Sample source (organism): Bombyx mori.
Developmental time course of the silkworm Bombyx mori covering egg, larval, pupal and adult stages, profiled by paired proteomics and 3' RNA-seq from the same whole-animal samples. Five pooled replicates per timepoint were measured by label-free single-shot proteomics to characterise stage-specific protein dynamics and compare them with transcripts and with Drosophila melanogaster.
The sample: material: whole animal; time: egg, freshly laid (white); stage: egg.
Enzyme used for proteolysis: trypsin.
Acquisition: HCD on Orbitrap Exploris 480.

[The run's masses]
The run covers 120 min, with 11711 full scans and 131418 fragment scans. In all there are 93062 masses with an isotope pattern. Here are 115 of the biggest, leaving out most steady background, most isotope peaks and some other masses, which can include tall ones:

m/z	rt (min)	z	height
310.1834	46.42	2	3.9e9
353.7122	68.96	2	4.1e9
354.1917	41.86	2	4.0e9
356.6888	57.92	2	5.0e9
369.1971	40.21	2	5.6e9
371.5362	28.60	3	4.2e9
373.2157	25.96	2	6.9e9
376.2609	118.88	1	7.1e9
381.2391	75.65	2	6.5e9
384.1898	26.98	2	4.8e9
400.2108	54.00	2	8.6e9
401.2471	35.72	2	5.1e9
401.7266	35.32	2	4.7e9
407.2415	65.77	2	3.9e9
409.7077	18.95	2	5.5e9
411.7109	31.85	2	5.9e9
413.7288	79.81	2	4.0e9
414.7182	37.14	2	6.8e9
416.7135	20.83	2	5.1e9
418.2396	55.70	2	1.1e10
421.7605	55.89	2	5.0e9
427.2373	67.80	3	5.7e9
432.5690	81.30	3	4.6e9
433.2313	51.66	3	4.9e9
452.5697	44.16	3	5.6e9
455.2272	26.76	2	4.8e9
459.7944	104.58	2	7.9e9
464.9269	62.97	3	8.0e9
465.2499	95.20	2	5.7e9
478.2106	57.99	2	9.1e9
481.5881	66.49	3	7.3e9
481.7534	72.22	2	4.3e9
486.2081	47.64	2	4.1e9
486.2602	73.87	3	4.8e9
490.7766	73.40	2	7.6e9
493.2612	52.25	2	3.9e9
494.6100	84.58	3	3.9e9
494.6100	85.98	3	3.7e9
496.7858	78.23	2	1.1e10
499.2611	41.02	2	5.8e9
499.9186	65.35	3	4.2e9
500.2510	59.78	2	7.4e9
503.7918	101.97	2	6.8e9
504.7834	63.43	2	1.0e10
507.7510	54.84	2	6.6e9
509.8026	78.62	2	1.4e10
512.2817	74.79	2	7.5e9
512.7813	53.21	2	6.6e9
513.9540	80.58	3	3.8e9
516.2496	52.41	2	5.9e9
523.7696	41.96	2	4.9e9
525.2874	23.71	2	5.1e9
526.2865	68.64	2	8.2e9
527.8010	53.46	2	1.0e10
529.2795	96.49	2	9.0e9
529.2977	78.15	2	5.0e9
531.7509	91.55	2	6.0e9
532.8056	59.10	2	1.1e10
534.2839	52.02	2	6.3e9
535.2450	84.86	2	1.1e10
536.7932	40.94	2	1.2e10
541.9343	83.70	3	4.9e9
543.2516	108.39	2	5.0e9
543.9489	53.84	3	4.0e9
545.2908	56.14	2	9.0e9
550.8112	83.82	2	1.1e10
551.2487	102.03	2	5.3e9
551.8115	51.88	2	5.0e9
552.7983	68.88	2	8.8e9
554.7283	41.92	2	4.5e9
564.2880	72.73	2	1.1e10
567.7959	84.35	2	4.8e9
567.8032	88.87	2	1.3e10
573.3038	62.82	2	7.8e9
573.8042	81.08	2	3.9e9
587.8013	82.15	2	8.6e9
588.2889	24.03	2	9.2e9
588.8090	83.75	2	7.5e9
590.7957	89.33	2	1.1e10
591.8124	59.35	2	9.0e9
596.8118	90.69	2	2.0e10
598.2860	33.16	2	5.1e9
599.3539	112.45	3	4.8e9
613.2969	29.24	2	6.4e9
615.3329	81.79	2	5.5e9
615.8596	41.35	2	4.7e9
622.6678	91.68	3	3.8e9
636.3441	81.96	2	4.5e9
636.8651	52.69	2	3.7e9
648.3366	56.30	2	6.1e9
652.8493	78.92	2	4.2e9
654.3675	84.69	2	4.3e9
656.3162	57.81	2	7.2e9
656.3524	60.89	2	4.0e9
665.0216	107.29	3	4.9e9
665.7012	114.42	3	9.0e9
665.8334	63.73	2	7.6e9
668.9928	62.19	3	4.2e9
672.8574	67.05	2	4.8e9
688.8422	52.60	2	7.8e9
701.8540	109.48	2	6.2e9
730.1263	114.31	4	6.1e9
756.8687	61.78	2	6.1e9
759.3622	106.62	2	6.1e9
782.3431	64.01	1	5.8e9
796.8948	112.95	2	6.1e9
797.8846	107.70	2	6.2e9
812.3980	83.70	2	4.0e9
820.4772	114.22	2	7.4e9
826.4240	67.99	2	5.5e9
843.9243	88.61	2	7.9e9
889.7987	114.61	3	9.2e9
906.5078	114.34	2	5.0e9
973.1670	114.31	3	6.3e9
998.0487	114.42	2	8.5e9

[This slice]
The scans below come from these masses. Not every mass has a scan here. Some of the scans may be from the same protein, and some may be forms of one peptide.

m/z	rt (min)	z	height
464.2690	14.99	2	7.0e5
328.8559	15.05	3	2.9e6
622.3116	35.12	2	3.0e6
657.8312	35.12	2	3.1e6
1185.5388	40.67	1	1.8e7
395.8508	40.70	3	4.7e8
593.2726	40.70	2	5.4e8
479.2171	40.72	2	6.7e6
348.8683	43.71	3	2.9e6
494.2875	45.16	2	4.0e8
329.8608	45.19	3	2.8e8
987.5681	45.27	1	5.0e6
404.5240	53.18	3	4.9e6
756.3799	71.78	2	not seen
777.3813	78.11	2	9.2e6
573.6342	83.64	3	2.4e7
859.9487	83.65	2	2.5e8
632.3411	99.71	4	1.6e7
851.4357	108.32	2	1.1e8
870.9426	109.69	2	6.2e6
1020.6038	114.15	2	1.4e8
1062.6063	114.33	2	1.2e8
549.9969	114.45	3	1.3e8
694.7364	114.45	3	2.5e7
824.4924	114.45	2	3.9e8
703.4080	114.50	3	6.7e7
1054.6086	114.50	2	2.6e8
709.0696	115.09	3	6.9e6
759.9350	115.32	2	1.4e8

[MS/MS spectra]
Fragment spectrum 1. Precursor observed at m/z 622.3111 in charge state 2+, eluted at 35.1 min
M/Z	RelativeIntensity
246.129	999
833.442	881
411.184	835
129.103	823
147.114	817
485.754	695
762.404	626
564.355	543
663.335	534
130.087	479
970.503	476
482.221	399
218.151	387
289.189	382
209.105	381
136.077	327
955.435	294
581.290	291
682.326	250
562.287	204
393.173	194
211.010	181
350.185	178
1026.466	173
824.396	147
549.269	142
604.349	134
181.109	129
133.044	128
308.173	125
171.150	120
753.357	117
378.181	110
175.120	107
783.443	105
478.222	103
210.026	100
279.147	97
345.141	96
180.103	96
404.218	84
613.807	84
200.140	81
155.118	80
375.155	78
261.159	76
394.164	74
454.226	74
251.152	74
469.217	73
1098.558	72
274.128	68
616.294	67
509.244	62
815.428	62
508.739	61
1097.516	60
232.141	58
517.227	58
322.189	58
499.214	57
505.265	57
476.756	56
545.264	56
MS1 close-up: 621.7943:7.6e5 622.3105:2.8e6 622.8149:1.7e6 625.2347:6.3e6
Candidate: C(+57.02)IHAVTGTDAAK - 0.99
Source protein: Apolipophorins (A0A8R2AKU9)
Annotation: y(1)-H2O = 129.103, y(1)-NH3 = 130.087, a(1) = 133.044, y(1) = 147.114, HA-CO internal = 181.109, y(2)-H2O = 200.140, HA internal = 209.105, y(2) = 218.151, a(2) = 246.129, IH internal = 251.152, y(3) = 289.189, HAV internal = 308.173, IHA internal = 322.189, GTDA internal = 345.141, TGTD internal = 375.155, b(3)-H2O = 393.173, y(4) = 404.218, b(3) = 411.184, a(4) = 454.226, b(9)-H2O 2+ = 469.217, b(9) 2+ = 478.222, b(4) = 482.221, y(10) 2+ = 485.754, y(5) = 505.265, y(6)-NH3 = 545.264, y(6) = 562.287, b(5) = 581.290, y(7) = 663.335, y(8) = 762.404, y(9)-H2O = 815.428, y(9) = 833.442, b(9) = 955.435, y(10) = 970.503, b(10) = 1026.466, b(11) = 1097.516

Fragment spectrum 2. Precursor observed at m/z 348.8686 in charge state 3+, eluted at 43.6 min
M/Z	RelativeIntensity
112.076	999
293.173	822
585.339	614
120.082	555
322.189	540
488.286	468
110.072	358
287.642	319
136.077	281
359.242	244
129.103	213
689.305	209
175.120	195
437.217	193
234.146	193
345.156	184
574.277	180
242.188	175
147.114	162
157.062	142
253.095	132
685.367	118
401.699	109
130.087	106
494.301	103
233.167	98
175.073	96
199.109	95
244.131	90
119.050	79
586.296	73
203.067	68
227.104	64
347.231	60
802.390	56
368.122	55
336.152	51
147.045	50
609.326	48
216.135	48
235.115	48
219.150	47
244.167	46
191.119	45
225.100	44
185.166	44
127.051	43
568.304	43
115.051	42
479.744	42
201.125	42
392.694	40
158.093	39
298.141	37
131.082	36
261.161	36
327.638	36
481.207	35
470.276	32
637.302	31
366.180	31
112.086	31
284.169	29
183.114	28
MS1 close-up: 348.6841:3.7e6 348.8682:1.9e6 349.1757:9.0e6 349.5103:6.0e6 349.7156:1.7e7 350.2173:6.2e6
Candidate: VFLVGH(+57.02)TSK - 0.50
Source protein: Apolipophorins (A0A8R2AKU9), if the peptide is right
Annotation: imm H = 110.072, imm F = 120.082, y(1)-H2O = 129.103, y(1)-NH3 = 130.087, y(1) = 147.114, y(2)-H2O = 216.135, a(2) = 219.150, y(2) = 234.146, y(5) = 586.296, y(6) = 685.367

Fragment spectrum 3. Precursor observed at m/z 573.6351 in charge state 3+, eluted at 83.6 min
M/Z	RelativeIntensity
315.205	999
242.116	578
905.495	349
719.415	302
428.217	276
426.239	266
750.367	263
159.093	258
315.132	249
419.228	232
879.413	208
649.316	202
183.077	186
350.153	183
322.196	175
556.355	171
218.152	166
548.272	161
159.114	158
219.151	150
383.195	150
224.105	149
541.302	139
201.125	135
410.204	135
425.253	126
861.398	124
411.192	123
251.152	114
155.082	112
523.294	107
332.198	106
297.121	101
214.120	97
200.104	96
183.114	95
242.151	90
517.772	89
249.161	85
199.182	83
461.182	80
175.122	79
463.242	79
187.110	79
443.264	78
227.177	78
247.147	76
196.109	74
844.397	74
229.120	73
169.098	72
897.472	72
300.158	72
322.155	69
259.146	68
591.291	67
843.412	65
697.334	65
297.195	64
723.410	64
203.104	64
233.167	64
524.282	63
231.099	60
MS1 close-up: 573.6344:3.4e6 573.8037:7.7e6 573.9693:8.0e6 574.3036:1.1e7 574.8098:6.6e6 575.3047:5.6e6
Candidate: QADIILSVETTESNAK - 0.99
Source protein: Apolipophorins (A0A8R2AKU9)
Annotation: b(2)-NH3 = 183.077, b(2) = 200.104, y(2)-NH3 = 201.125, y(2) = 218.152, b(3)-H2O = 297.121, ADI internal = 300.158, b(3) = 315.132, y(3) = 332.198, b(4)-H2O = 410.204, b(4)-NH3 = 411.192, y(4) = 419.228, b(4) = 428.217, b(5)-H2O = 523.294, b(5) = 541.302, y(5) = 548.272, y(6) = 649.316, b(7)-H2O = 723.410, y(7) = 750.367, y(8)-H2O = 861.398, y(8) = 879.413

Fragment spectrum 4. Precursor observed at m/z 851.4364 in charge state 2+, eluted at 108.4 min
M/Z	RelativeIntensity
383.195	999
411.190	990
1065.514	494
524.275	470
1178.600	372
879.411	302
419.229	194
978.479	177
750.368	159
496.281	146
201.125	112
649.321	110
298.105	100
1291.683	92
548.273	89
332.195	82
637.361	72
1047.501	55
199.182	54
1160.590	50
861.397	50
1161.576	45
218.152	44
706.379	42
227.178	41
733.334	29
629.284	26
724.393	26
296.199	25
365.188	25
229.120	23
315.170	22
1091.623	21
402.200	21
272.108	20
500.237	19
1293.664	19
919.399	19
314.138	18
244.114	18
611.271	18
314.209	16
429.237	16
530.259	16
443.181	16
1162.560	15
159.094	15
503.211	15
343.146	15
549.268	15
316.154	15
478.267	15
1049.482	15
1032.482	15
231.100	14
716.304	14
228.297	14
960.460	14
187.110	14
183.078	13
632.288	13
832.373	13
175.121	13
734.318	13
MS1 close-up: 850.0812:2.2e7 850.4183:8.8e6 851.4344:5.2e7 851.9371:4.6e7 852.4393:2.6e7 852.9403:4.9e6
Relative to scan 3, the neutral mass is about 17.03 Da lighter. Shared peaks include scan 3's y(2), y(3), y(4), y(5), y(6), y(7) and y(8). Shifted by that mass: scan 3's b(2) to 183.078, b(3) to 298.105, b(4) to 411.190, b(5) to 524.275.
Candidate: (-17.03)-QADIILSVETTESNAK - 0.99
Source protein: Apolipophorins (A0A8R2AKU9)
Annotation: b(2) = 183.078, SV internal = 187.110, II-CO internal = 199.182, y(2)-NH3 = 201.125, y(2) = 218.152, II internal = 227.178, DI internal = 229.120, ET internal = 231.100, ILS-H2O internal = 296.199, b(3) = 298.105, ILS internal = 314.209, y(3)-NH3 = 315.170, SVE internal = 316.154, y(3) = 332.195, a(4) = 383.195, y(4)-NH3 = 402.200, b(4) = 411.190, y(4) = 419.229, LSVE internal = 429.237, a(5) = 496.281, b(5) = 524.275, y(5)-H2O = 530.259, y(5) = 548.273, y(6)-NH3 = 632.288, b(6) = 637.361, y(6) = 649.321, b(7)-H2O = 706.379, b(7) = 724.393, y(7) = 750.368, y(8)-H2O = 861.397, y(8) = 879.411, y(9) = 978.479, y(10)-H2O = 1047.501, y(10) = 1065.514, y(11)-H2O = 1160.590, y(11)-NH3 = 1161.576, y(11) = 1178.600, y(12) = 1291.683

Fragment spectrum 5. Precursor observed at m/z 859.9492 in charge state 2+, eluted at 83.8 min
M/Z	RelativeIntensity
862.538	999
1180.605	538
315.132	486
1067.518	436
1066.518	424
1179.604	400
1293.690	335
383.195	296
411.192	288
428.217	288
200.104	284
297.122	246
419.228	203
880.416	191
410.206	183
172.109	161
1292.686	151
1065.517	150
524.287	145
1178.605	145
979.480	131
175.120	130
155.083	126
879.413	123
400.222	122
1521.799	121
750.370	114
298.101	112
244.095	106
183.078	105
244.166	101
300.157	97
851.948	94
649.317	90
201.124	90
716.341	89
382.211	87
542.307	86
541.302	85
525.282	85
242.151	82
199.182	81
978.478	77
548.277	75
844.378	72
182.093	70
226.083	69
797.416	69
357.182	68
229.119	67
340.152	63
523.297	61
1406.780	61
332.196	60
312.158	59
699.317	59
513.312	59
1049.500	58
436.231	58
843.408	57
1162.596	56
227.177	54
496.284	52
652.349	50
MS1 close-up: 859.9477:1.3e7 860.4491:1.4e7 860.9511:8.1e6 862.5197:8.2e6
Same neutral mass as scan 3, in a different charge state and at about the same time. Shared peaks include scan 3's b(4), b(5), y(3), y(4), y(5), y(6), y(7) and y(8).
Candidate: QADIILSVETTESNAK - 0.99
Source protein: Apolipophorins (A0A8R2AKU9)
Annotation: a(2) = 172.109, b(2)-H2O = 182.093, b(2)-NH3 = 183.078, b(2) = 200.104, y(2)-NH3 = 201.124, b(3)-H2O = 297.122, ADI internal = 300.157, b(3) = 315.132, y(3) = 332.196, a(4) = 400.222, b(4)-H2O = 410.206, b(4)-NH3 = 411.192, y(4) = 419.228, b(4) = 428.217, b(5)-H2O = 523.297, b(5) = 541.302, y(5) = 548.277, y(6) = 649.317, y(7) = 750.370, y(8) = 879.413, y(9) = 978.478, y(10) = 1065.517, y(11) = 1178.605

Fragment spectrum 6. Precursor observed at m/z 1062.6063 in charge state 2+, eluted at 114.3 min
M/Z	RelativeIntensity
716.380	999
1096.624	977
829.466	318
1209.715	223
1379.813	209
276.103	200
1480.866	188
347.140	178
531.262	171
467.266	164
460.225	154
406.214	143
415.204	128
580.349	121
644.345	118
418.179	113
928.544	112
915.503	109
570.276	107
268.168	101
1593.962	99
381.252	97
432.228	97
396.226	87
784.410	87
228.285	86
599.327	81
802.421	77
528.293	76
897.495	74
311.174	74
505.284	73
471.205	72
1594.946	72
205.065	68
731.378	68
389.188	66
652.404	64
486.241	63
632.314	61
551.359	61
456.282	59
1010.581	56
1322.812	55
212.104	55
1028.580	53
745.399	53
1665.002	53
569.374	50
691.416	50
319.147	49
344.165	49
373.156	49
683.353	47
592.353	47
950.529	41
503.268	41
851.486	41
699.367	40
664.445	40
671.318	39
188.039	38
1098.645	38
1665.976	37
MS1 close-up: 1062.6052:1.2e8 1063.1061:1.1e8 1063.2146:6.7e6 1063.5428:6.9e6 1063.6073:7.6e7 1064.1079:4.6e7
Candidate: GM(+15.99)AALALTGLLPAVLPNVC(+57.02)VK - 0.99
Source protein: Apolipophorins (A0A8R2AKU9)
Annotation: b(2) = 205.065, b(3)-CH4SO = 212.104, PAV internal = 268.168, b(3) = 276.103, PNV internal = 311.174, a(4) = 319.147, b(4) = 347.140, GLLP internal = 381.252, y(3)-NH3 = 389.188, b(5)-CH4SO = 396.226, y(3) = 406.214, a(5) = 432.228, b(5) = 460.225, b(6)-CH4SO = 467.266, PNVC(+57.02) internal = 471.205, a(6) = 503.268, y(4) = 505.284, b(6) = 531.262, PNVC(+57.02)V internal = 570.276, b(7)-CH4SO = 580.349, PAVLPN internal = 592.353, b(7) = 644.345, y(6) = 716.380, b(8) = 745.399, b(9)-H2O = 784.410, b(9) = 802.421, y(7) = 829.466, b(10)-H2O = 897.495, b(10) = 915.503, y(8) = 928.544, b(11)-H2O = 1010.581, b(11) = 1028.580, y(10) = 1096.624, y(11) = 1209.715, y(13) = 1379.813, y(14) = 1480.866, y(15) = 1593.962, y(16) = 1665.002

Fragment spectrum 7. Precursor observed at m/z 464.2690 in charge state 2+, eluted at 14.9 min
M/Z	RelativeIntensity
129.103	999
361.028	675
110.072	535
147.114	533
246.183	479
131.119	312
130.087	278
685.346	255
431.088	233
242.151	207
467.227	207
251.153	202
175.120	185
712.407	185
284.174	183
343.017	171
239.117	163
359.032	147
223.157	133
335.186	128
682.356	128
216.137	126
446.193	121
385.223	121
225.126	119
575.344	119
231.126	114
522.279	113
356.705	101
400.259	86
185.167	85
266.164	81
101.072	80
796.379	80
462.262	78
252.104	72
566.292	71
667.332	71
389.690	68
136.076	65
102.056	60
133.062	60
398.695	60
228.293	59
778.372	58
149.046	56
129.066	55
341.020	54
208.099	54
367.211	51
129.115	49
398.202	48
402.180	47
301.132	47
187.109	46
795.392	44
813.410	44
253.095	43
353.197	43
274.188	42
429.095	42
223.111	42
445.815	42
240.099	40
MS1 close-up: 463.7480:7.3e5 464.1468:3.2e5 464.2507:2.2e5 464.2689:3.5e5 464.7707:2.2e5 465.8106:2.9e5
Candidate: SKHITDVK - 0.99
Source protein: Apolipophorins (A0A8R2AKU9)
Annotation: imm H = 110.072, y(1)-H2O = 129.103, y(1)-NH3 = 130.087, y(1) = 147.114, b(2) = 216.137, y(2) = 246.183, b(3)-H2O = 335.186, b(3) = 353.197, y(6) 2+ = 356.705, y(4) = 462.262, HITD internal = 467.227, y(5) = 575.344, b(6) = 682.356, y(6) = 712.407

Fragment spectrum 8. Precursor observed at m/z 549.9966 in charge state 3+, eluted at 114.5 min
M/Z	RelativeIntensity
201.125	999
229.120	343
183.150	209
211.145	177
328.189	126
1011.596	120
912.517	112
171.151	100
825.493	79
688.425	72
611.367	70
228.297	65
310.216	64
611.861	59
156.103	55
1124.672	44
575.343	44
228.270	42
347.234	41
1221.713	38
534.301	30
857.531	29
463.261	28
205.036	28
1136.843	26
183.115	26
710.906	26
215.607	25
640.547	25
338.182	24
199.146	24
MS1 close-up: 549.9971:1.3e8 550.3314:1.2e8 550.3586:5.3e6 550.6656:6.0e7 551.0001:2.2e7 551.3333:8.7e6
Candidate: DIVVPLVSHLIDSLK - 0.99
Source protein: Apolipophorins (A0A8R2AKU9)
Annotation: VV-CO internal = 171.151, PL-CO internal = 183.150, VV internal = 199.146, a(2) = 201.125, PL internal = 211.145, b(2) = 229.120, VPL internal = 310.216, b(3) = 328.189, SHL internal = 338.182, y(3) = 347.234, y(5) = 575.343, y(11) 2+ = 611.367, y(6) = 688.425, y(7) = 825.493, y(8) = 912.517, y(9) = 1011.596, y(10) = 1124.672, y(11) = 1221.713

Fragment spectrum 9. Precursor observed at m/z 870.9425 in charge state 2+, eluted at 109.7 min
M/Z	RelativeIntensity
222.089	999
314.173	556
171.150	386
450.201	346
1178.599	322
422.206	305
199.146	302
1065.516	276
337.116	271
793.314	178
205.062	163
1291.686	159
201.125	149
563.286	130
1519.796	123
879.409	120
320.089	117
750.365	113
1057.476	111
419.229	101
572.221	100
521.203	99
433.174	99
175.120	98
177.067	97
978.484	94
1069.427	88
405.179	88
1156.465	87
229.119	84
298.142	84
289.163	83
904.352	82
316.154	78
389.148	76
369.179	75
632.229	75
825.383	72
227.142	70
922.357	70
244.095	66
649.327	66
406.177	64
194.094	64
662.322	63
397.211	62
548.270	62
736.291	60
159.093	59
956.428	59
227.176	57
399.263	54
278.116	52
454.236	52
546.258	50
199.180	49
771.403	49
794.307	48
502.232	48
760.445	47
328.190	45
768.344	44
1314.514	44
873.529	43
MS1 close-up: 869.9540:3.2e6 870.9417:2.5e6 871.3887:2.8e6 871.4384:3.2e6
Candidate: unknown

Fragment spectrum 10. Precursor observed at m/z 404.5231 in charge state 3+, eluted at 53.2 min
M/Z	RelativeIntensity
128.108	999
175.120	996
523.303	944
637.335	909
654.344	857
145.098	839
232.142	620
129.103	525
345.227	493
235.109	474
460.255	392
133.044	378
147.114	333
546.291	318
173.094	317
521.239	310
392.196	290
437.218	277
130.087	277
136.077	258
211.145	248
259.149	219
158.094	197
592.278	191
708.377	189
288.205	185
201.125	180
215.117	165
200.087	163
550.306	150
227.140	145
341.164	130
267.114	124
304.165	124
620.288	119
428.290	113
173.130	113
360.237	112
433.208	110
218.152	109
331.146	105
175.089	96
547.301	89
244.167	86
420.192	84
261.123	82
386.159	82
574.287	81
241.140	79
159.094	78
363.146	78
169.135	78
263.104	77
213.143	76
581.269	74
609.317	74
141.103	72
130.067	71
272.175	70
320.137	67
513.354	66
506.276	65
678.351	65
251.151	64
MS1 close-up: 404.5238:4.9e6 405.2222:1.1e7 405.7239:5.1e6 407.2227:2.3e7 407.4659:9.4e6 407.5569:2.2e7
Candidate: (+26.02)-DLHEAC(+57.02)DLGR - 0.75
Source protein: Apolipophorins (A0A8R2AKU9), if the peptide is right
Annotation: imm C(cam) = 133.044, y(1)-NH3 = 158.094, y(1) = 175.120, y(2)-NH3 = 215.117, a(2) = 227.140, y(2) = 232.142, b(4) 2+ = 261.123, y(3) = 345.227, b(3) = 392.196, y(4) = 460.255, b(4) = 521.239, b(5) = 592.278, y(5) = 620.288

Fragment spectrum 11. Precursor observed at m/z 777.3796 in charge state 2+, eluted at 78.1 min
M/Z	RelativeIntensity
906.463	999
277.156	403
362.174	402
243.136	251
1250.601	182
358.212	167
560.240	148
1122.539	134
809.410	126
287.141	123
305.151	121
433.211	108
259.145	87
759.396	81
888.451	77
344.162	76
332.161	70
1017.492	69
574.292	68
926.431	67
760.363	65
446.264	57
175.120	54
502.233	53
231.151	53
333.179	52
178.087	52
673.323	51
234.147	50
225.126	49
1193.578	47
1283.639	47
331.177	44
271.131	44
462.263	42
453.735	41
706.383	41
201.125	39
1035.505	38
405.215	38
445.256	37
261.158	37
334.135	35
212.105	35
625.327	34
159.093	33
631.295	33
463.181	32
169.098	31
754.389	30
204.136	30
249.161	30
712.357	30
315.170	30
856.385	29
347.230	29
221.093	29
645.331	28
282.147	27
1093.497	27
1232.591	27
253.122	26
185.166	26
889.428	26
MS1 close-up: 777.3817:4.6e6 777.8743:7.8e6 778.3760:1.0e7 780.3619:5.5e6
Candidate: unidentified

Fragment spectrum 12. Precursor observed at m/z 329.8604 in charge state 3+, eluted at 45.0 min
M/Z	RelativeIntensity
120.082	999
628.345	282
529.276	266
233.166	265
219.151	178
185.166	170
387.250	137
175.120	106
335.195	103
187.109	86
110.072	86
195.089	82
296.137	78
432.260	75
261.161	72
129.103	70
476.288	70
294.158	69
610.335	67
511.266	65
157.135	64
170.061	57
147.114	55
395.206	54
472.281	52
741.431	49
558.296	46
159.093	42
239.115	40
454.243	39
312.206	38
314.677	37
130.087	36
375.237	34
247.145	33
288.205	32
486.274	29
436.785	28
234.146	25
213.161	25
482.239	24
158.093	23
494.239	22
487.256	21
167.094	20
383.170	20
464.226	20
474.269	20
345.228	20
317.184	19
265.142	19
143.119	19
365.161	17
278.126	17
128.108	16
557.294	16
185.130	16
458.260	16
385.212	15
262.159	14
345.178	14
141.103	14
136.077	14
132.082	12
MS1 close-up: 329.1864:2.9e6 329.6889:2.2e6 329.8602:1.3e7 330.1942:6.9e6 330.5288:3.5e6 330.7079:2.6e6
Candidate: VFLVGHTSK - 0.99
Source protein: Apolipophorins (A0A8R2AKU9)
Annotation: imm H = 110.072, imm F = 120.082, y(1)-H2O = 129.103, y(1)-NH3 = 130.087, y(1) = 147.114, y(3)-H2O 2+ = 159.093, GH-CO internal = 167.094, LV-CO internal = 185.166, GH internal = 195.089, LV internal = 213.161, a(2) = 219.151, FL-CO internal = 233.166, y(2) = 234.146, HT internal = 239.115, b(2) = 247.145, FL internal = 261.161, y(5) 2+ = 265.142, GHT-H2O internal = 278.126, VGH internal = 294.158, GHT internal = 296.137, y(6) 2+ = 314.677, y(3)-H2O = 317.184, y(3) = 335.195, GHTS internal = 383.170, VGHT internal = 395.206, y(4)-H2O = 454.243, y(5)-H2O = 511.266, y(5) = 529.276, y(6)-H2O = 610.335, y(6) = 628.345, y(7) = 741.431

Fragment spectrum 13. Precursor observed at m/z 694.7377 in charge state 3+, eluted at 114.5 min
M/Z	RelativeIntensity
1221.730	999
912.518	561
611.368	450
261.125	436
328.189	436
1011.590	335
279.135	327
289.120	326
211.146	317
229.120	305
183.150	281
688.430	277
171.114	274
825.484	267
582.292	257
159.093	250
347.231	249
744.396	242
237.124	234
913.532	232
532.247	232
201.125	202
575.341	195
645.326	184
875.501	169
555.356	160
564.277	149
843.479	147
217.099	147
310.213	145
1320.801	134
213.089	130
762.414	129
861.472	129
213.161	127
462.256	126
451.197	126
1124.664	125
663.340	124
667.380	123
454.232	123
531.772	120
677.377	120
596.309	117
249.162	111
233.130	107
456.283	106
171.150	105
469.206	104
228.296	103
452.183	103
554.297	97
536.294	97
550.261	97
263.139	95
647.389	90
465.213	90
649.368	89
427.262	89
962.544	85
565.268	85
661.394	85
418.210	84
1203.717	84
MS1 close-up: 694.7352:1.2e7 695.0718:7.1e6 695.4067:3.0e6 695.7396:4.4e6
Relative to scan 8, the neutral mass is about 434.22 Da heavier. The peaks in common include that scan's y(5), y(6), y(7), y(8), y(9), y(10), y(11) and y(11) 2+. Shifted by that mass: that scan's b(2) to 663.340 (b(5) here), b(3) to 762.414 (b(6) here).
Candidate: (+42.01)-TYKDIVVPLVSHLIDSLK - 0.90
Source protein: Apolipophorins (A0A8R2AKU9)
Annotation: PL-CO internal = 183.150, SL internal = 201.125, PL internal = 211.146, IV internal = 213.161, DI internal = 229.120, a(2) = 279.135, b(2)-H2O = 289.120, VPL internal = 310.213, DIV internal = 328.189, y(3) = 347.231, KDIV internal = 456.283, y(4) = 462.256, b(4)-H2O = 532.247, b(4) = 550.261, y(5) = 575.341, y(11) 2+ = 611.368, b(5)-H2O = 645.326, PLVSHL internal = 647.389, b(5) = 663.340, y(6) = 688.430, b(6)-H2O = 744.396, b(6) = 762.414, y(7) = 825.484, b(7)-H2O = 843.479, b(7) = 861.472, y(8) = 912.518, y(9) = 1011.590, y(10) = 1124.664, y(11)-H2O = 1203.717, y(11) = 1221.730, y(12) = 1320.801

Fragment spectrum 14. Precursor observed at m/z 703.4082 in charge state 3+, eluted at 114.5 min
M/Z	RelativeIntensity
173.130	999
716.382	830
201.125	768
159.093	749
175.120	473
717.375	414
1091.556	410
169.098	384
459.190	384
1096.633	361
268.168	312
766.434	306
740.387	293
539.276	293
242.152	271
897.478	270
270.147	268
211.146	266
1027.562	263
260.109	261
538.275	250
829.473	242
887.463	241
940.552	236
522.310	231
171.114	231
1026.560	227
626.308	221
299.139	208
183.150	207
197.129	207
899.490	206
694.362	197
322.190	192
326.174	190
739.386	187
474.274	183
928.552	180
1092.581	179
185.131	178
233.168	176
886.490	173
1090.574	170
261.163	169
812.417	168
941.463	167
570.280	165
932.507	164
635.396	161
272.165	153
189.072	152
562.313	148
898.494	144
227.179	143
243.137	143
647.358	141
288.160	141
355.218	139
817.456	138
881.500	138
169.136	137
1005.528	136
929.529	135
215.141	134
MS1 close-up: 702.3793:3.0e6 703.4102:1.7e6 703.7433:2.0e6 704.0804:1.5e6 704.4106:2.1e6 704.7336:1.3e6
Relative to scan 6, the neutral mass is about 16.00 Da lighter. The peaks in common include that scan's y(6), y(7), y(8) and y(10). Shifted by that mass: that scan's b(2) to 189.072, b(3) to 260.109.
Candidate: GMAALALTGLLPAVLPNVC(+57.02)VK - 0.90
Source protein: Apolipophorins (A0A8R2AKU9)
Annotation: b(2) = 189.072, b(3) = 260.109, y(6) = 716.382, y(7) = 829.473, b(10)-H2O = 881.500, y(8) = 928.552, y(10) = 1096.633

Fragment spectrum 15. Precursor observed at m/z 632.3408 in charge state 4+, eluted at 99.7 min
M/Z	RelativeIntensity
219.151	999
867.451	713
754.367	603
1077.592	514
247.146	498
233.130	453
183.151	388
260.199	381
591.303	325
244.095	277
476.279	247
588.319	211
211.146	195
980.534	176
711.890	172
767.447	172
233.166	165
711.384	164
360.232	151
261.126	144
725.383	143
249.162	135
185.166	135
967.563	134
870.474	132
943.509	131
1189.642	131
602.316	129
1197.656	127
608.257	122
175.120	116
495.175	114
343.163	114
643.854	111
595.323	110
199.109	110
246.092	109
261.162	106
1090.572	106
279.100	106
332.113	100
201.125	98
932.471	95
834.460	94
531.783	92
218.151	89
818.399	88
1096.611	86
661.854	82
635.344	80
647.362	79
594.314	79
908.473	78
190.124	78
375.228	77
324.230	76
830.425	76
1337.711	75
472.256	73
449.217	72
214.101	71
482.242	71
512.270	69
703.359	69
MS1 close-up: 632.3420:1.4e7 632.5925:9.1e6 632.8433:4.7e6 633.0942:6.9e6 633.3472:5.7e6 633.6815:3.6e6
Candidate: VFLVGHTSK(+57.02)YPYPILYDTDLK - 0.45 or VFLVGH(+57.02)TSKYPYPILYDTDLK - 0.25
The doubt is over which residue is modified.
Source protein: Apolipophorins (A0A8R2AKU9), if the peptide is right
Annotation (best match): PI-CO internal = 183.151, PI internal = 211.146, a(2) = 219.151, YP-CO internal = 233.130, FL-CO internal = 233.166, b(2) = 247.146, y(2) = 260.199, YP internal = 261.126, FL internal = 261.162, YD internal = 279.100, PIL internal = 324.230, DTD internal = 332.113, b(3) = 360.232, y(3) = 375.228, y(4) = 476.279, YDTD internal = 495.175, y(5) = 591.303, b(10) 2+ = 595.323, b(11)-NH3 2+ = 635.344, b(11) 2+ = 643.854, b(12) 2+ = 725.383, y(6) = 754.367, y(7) = 867.451, y(8) = 980.534, y(9) = 1077.592, b(10) = 1189.642, y(11) = 1337.711

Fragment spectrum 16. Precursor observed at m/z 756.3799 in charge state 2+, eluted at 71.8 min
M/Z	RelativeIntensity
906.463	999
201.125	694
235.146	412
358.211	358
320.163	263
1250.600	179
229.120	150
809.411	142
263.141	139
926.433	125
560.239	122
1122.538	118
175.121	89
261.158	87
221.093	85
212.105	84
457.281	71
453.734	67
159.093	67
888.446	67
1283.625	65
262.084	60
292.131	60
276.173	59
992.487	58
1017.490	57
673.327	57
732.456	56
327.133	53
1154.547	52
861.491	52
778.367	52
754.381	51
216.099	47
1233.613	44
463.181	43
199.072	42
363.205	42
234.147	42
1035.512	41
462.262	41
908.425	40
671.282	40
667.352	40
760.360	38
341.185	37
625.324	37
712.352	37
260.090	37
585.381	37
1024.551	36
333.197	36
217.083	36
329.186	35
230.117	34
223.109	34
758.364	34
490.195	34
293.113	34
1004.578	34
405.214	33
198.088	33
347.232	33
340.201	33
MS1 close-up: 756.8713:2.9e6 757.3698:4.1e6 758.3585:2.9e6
Candidate: DIGDSYEFKVPNK - 0.99
Source protein: Apolipophorins (A0A8R2AKU9)
Annotation: a(2) = 201.125, b(2) = 229.120, GDS internal = 260.090, y(2) = 261.158, y(3)-H2O = 340.201, y(3)-NH3 = 341.185, y(3) = 358.211, EFK internal = 405.214, y(4) = 457.281, y(5) = 585.381, y(7) = 861.491, y(8) = 1024.551, b(10) = 1154.547, y(11) = 1283.625
Looks chimeric with: VYGASEPPSYDLSK/2 at m/z 756.87, with y(2) = 234.147, b(2) = 263.141, b(3) = 320.163, y(3) = 347.232, y(4) = 462.262, y(5) = 625.324, y(7) = 809.411, y(8) = 906.463, y(9) = 1035.512, y(10) = 1122.538, y(12) = 1250.600

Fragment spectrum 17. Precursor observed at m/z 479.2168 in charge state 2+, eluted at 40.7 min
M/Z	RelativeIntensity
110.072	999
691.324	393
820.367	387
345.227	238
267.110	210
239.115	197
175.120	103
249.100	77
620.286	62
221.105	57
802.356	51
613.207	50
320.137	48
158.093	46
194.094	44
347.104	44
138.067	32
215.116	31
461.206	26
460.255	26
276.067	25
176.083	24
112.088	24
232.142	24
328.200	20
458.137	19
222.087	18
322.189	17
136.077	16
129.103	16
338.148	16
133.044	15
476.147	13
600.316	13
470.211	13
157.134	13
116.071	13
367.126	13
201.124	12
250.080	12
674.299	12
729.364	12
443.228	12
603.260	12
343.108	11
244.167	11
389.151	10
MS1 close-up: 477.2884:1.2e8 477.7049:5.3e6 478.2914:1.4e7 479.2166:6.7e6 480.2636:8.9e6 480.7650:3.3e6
Candidate: HEAC(+57.02)DLGR - 0.99
Source protein: Apolipophorins (A0A8R2AKU9)
Annotation: imm H = 110.072, imm R-NH3 = 112.088, imm C(cam) = 133.044, y(1)-NH3 = 158.093, y(1) = 175.120, y(2)-NH3 = 215.116, y(2) = 232.142, a(2) = 239.115, b(2)-H2O = 249.100, b(2) = 267.110, C(+57.02)D internal = 276.067, b(3)-H2O = 320.137, y(3)-NH3 = 328.200, b(3) = 338.148, y(3) = 345.227, AC(+57.02)D internal = 347.104, C(+57.02)DL internal = 389.151, y(4)-NH3 = 443.228, y(4) = 460.255, precursor-H2O 2+ = 470.211, EAC(+57.02)D internal = 476.147, y(5)-NH3 = 603.260, b(5) = 613.207, y(5) = 620.286, y(6)-NH3 = 674.299, y(6) = 691.324, y(7)-H2O = 802.356, y(7) = 820.367

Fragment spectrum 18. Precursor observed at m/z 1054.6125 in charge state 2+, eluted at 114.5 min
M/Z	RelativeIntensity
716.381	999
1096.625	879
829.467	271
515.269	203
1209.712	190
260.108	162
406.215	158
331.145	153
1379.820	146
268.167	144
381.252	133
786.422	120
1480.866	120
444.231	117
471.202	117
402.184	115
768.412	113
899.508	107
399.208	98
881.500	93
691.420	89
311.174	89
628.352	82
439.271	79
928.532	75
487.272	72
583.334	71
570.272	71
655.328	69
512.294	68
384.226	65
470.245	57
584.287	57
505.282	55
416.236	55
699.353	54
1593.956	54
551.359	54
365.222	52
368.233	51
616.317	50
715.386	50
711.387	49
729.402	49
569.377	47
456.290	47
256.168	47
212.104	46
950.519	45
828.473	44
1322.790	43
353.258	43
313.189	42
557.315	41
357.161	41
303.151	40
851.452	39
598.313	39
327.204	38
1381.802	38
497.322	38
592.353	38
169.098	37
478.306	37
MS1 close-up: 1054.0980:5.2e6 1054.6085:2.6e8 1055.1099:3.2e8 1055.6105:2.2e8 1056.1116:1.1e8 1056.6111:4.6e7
Same neutral mass as scan 14, in a different charge state and at about the same time. Shared peaks include scan 14's b(3), y(6), y(7), y(8) and y(10).
Candidate: GMAALALTGLLPAVLPNVC(+57.02)VK - 0.99
Source protein: Apolipophorins (A0A8R2AKU9)
Annotation: PA internal = 169.098, PN internal = 212.104, AAL internal = 256.168, b(3) = 260.108, PAV internal = 268.167, a(4) = 303.151, PNV internal = 311.174, AALA internal = 327.204, b(4) = 331.145, GLLP internal = 381.252, y(3) = 406.215, a(5) = 416.236, b(5) = 444.231, PNVC(+57.02) internal = 471.202, PAVLP internal = 478.306, y(4)-H2O = 487.272, y(4) = 505.282, b(6) = 515.269, PNVC(+57.02)V internal = 570.272, PAVLPN internal = 592.353, b(7) = 628.352, y(6)-NH3 = 699.353, b(8)-H2O = 711.387, y(6) = 716.381, b(8) = 729.402, b(9)-H2O = 768.412, b(9) = 786.422, y(7) = 829.467, b(10)-H2O = 881.500, b(10) = 899.508, y(8) = 928.532, y(10) = 1096.625, y(11) = 1209.712, y(12) = 1322.790, y(13) = 1379.820, y(14) = 1480.866, y(15) = 1593.956

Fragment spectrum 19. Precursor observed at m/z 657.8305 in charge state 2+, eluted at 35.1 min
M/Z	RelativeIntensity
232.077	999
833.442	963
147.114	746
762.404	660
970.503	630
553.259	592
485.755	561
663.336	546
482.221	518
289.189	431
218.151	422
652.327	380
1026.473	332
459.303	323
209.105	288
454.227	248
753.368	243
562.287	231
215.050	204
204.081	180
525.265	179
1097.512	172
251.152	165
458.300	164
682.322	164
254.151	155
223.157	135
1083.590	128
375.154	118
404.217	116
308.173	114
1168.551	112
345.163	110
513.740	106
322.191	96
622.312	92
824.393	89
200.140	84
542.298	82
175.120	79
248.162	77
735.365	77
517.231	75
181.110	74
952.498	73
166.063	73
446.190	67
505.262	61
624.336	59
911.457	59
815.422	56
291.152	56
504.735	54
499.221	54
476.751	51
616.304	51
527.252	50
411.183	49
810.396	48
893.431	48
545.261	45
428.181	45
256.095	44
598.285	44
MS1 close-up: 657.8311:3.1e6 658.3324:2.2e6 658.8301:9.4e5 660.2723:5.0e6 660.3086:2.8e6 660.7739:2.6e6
Compared with scan 1, this peptide measures about 71.04 Da heavier. The two peak together, so the shorter may have broken off the longer in the ion source. Shared peaks include that scan's y(4), y(5), y(6), y(7), y(8), y(9), y(10) and y(10) 2+. Moved by the same mass, divided by the ion's charge: scan 1's b(3) to 482.221 (b(4) here), b(4) to 553.259 (b(5) here), b(5) to 652.327 (b(6) here), b(9) to 1026.473 (b(10) here), b(9) 2+ to 513.740 (b(10) 2+ here).
Candidate: AC(+57.02)IHAVTGTDAAK - 0.99
Source protein: Apolipophorins (A0A8R2AKU9)
Annotation: y(1) = 147.114, HA-CO internal = 181.110, y(2)-H2O = 200.140, a(2) = 204.081, HA internal = 209.105, y(2) = 218.151, IH-CO internal = 223.157, b(2) = 232.077, IH internal = 251.152, y(3) = 289.189, HAV internal = 308.173, IHA internal = 322.191, b(3) = 345.163, TGTD internal = 375.154, y(4) = 404.217, C(+57.02)IH internal = 411.183, a(4) = 454.227, y(10)-H2O 2+ = 476.751, b(4) = 482.221, y(10) 2+ = 485.755, b(10)-H2O 2+ = 504.735, y(5) = 505.262, b(10) 2+ = 513.740, a(5) = 525.265, y(11) 2+ = 542.298, y(6)-NH3 = 545.261, b(5) = 553.259, y(6) = 562.287, y(12) 2+ = 622.312, a(6) = 624.336, b(6) = 652.327, y(7) = 663.336, b(7)-H2O = 735.365, y(8) = 762.404, b(8) = 810.396, y(9) = 833.442, b(9)-H2O = 893.431, y(10)-H2O = 952.498, y(10) = 970.503, b(10) = 1026.473, y(11) = 1083.590, b(11) = 1097.512, b(12) = 1168.551

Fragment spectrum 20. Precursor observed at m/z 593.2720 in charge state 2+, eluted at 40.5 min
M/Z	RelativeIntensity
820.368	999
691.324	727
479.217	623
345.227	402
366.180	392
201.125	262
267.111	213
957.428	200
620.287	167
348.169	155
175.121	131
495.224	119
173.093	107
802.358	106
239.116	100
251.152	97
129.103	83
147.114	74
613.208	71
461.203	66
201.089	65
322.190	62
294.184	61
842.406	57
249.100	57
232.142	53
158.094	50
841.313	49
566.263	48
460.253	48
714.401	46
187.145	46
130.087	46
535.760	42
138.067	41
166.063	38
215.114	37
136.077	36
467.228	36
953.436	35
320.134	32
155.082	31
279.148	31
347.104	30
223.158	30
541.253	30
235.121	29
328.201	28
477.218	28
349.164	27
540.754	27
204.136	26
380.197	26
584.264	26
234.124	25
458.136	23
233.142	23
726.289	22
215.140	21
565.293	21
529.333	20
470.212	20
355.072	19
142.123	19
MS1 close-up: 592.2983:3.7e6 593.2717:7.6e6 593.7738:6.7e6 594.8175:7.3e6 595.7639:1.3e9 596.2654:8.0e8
Relative to scan 17, this peptide measures about 228.11 Da heavier. The two peak together, so the shorter may have broken off the longer in the ion source. Shared peaks include scan 17's y(1), y(2), y(3), y(4), y(5), y(6) and y(7). Shifted by that mass: scan 17's b(2) to 495.224 (b(4) here), b(3) to 566.263 (b(5) here), b(5) to 841.313 (b(7) here).
Candidate: DLHEAC(+57.02)DLGR - 0.99
Source protein: Apolipophorins (A0A8R2AKU9)
Annotation: y(1)-NH3 = 158.094, EA-CO internal = 173.093, y(1) = 175.121, EA internal = 201.089, a(2) = 201.125, y(2)-NH3 = 215.114, LH-CO internal = 223.158, y(2) = 232.142, HE-CO internal = 239.116, HE-H2O internal = 249.100, LH internal = 251.152, HE internal = 267.111, y(3)-NH3 = 328.201, y(3) = 345.227, AC(+57.02)D internal = 347.104, b(3)-H2O = 348.169, b(3) = 366.180, LHE internal = 380.197, y(4) = 460.253, a(4) = 467.228, y(8)-H2O 2+ = 470.212, b(4)-H2O = 477.218, y(8) 2+ = 479.217, b(4) = 495.224, y(9) 2+ = 535.760, b(5) = 566.263, precursor-H2O 2+ = 584.264, y(5) = 620.287, y(6) = 691.324, b(6) = 726.289, y(7)-H2O = 802.358, y(7) = 820.368, b(7) = 841.313, y(8) = 957.428

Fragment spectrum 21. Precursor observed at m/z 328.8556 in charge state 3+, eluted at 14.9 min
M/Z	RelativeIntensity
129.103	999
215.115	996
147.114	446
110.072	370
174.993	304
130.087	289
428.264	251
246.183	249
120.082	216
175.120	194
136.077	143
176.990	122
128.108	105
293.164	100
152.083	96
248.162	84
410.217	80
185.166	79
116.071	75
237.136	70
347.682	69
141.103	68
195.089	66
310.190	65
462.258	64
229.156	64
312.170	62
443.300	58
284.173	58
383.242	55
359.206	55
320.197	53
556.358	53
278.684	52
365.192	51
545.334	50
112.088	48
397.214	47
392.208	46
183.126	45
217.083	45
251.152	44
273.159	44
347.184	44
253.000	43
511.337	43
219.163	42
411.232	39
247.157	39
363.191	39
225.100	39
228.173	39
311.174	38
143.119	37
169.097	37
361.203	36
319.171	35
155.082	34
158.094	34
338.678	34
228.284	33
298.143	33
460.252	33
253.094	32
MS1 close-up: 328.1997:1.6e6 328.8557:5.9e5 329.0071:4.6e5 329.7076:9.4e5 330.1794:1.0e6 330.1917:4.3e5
Relative to scan 7, this peptide measures about 57.02 Da heavier. The peaks in common include that scan's y(1), y(2) and y(4). Moved by the same mass: scan 7's b(2) to 273.159, b(3) to 410.217.
Candidate: SK(+57.02)HITDVK - 0.55 or SKH(+57.02)ITDVK - 0.15
The doubt is over which residue is modified.
Source protein: Apolipophorins (A0A8R2AKU9), if the peptide is right
Annotation (best match): imm H = 110.072, y(1)-H2O = 129.103, y(1)-NH3 = 130.087, y(1) = 147.114, y(2)-H2O = 228.173, y(2)-NH3 = 229.156, y(2) = 246.183, b(2) = 273.159, b(3)-H2O = 392.208, b(3) = 410.217, y(4) = 462.258

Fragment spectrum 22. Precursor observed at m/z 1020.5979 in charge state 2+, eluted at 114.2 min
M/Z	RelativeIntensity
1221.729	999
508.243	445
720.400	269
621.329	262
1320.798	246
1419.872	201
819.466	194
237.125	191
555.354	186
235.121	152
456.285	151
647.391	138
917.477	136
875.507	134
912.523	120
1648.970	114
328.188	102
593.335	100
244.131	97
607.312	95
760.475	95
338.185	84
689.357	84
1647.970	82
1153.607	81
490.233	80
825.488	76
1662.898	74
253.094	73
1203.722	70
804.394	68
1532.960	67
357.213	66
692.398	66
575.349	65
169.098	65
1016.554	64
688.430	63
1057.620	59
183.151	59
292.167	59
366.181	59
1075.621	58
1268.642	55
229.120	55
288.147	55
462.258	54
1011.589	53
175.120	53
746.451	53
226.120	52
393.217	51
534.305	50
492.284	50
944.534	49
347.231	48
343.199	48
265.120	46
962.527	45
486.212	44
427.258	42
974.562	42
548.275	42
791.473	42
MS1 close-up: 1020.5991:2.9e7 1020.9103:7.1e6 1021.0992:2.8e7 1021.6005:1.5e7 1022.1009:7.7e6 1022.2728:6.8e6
Relative to scan 13, this peptide measures about 42.01 Da lighter. Recurring here: that scan's y(4), y(5), y(6), y(7), y(8), y(9), y(11) and y(12). Shifted by that mass: that scan's b(4) to 508.243, b(5) to 621.329, b(6) to 720.400, b(7) to 819.466.
Candidate: TYKDIVVPLVSHLIDSLK - 0.99
Source protein: Apolipophorins (A0A8R2AKU9)
Annotation: DI internal = 229.120, a(2) = 237.125, KD internal = 244.131, b(2) = 265.120, YK internal = 292.167, DIV internal = 328.188, SHL internal = 338.185, y(3) = 347.231, KDI internal = 357.213, b(3) = 393.217, DIVV internal = 427.258, KDIV internal = 456.285, y(4) = 462.258, b(4)-H2O = 490.233, b(4) = 508.243, PLVSH internal = 534.305, y(5) = 575.349, a(5) = 593.335, b(5) = 621.329, PLVSHL internal = 647.391, y(6) = 688.430, a(6) = 692.398, b(6) = 720.400, a(7) = 791.473, b(7) = 819.466, y(7) = 825.488, y(8) = 912.523, y(9) = 1011.589, y(11)-H2O = 1203.722, y(11) = 1221.729, y(12) = 1320.798, y(13) = 1419.872, y(14) = 1532.960, y(15) = 1647.970, y(15) 13C = 1648.970

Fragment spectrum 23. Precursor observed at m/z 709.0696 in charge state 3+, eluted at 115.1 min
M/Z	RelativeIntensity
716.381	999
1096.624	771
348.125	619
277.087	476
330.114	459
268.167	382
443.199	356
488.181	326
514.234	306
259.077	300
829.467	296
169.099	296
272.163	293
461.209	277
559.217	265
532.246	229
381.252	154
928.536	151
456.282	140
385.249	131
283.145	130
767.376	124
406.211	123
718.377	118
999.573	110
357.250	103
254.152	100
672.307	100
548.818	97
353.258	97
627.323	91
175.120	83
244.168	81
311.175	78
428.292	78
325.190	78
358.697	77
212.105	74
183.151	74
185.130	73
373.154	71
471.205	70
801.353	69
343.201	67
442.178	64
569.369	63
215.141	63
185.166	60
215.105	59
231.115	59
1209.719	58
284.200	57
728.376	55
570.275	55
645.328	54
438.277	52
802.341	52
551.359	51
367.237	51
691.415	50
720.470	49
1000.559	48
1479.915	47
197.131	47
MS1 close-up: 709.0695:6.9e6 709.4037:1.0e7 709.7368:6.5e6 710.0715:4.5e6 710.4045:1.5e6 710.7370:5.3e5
Candidate: GM(+15.99)AALALTGLLPAVLPNVC(+57.02)VK selected as M+1 - 0.90
Source protein: Apolipophorins (A0A8R2AKU9)
Annotation: b(3)-CH4SO = 212.105, LTG-H2O internal = 254.152, PAV internal = 268.167, LTG internal = 272.163, b(4)-CH4SO = 283.145, GLL internal = 284.200, PNV internal = 311.175, LPN internal = 325.190, ALTG internal = 343.201, y(6) 2+ = 358.697, GLLP internal = 381.252, LTGL internal = 385.249, y(3) = 406.211, PNVC(+57.02) internal = 471.205, y(10) 2+ = 548.818, PNVC(+57.02)V internal = 570.275, y(6) = 716.381, y(7) = 829.467, y(8) = 928.536, y(9) = 999.573, y(10) = 1096.624, y(11) = 1209.719

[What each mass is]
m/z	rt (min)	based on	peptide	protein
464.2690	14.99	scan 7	SKHITDVK	Apolipophorins (A0A8R2AKU9)
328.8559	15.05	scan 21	SK(+57.02)HITDVK (uncertain)	Apolipophorins (A0A8R2AKU9), if the peptide is right
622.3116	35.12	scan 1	C(+57.02)IHAVTGTDAAK	Apolipophorins (A0A8R2AKU9)
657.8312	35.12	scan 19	AC(+57.02)IHAVTGTDAAK	Apolipophorins (A0A8R2AKU9)
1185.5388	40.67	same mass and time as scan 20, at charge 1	DLHEAC(+57.02)DLGR	Apolipophorins (A0A8R2AKU9)
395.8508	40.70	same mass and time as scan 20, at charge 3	DLHEAC(+57.02)DLGR	Apolipophorins (A0A8R2AKU9)
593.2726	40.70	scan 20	DLHEAC(+57.02)DLGR	Apolipophorins (A0A8R2AKU9)
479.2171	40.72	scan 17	HEAC(+57.02)DLGR	Apolipophorins (A0A8R2AKU9)
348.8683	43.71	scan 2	VFLVGH(+57.02)TSK (only a guess)	Apolipophorins (A0A8R2AKU9), if the peptide is right
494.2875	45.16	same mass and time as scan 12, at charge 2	VFLVGHTSK	Apolipophorins (A0A8R2AKU9)
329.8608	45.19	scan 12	VFLVGHTSK	Apolipophorins (A0A8R2AKU9)
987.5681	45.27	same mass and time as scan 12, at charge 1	VFLVGHTSK	Apolipophorins (A0A8R2AKU9)
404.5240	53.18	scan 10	(+26.02)-DLHEAC(+57.02)DLGR (uncertain)	Apolipophorins (A0A8R2AKU9), if the peptide is right
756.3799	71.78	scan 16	DIGDSYEFKVPNK	Apolipophorins (A0A8R2AKU9)
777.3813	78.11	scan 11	no label	-
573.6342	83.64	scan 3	QADIILSVETTESNAK	Apolipophorins (A0A8R2AKU9)
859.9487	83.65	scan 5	QADIILSVETTESNAK	Apolipophorins (A0A8R2AKU9)
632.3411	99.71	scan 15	VFLVGHTSK(+57.02)YPYPILYDTDLK (only a guess)	Apolipophorins (A0A8R2AKU9), if the peptide is right
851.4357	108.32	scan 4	(-17.03)-QADIILSVETTESNAK	Apolipophorins (A0A8R2AKU9)
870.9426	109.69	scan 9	no label	-
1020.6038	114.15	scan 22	TYKDIVVPLVSHLIDSLK	Apolipophorins (A0A8R2AKU9)
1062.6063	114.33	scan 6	GM(+15.99)AALALTGLLPAVLPNVC(+57.02)VK	Apolipophorins (A0A8R2AKU9)
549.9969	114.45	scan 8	DIVVPLVSHLIDSLK	Apolipophorins (A0A8R2AKU9)
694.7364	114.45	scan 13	(+42.01)-TYKDIVVPLVSHLIDSLK	Apolipophorins (A0A8R2AKU9)
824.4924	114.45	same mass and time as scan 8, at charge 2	DIVVPLVSHLIDSLK	Apolipophorins (A0A8R2AKU9)
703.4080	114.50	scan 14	GMAALALTGLLPAVLPNVC(+57.02)VK	Apolipophorins (A0A8R2AKU9)
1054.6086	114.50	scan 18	GMAALALTGLLPAVLPNVC(+57.02)VK	Apolipophorins (A0A8R2AKU9)
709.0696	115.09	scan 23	GM(+15.99)AALALTGLLPAVLPNVC(+57.02)VK selected as M+1	Apolipophorins (A0A8R2AKU9)
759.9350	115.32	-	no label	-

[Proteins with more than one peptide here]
- Scans 1, 3, 4, 5, 6, 7, 8, 12, 13, 14, 16, 17, 18, 19, 20, 22 and 23: 11 peptides of Apolipophorins (A0A8R2AKU9). These scans cover residues 2953-2996 and 3005-3068 of its 3314 residues. Scans 2, 10, 15 and 21 may belong here too.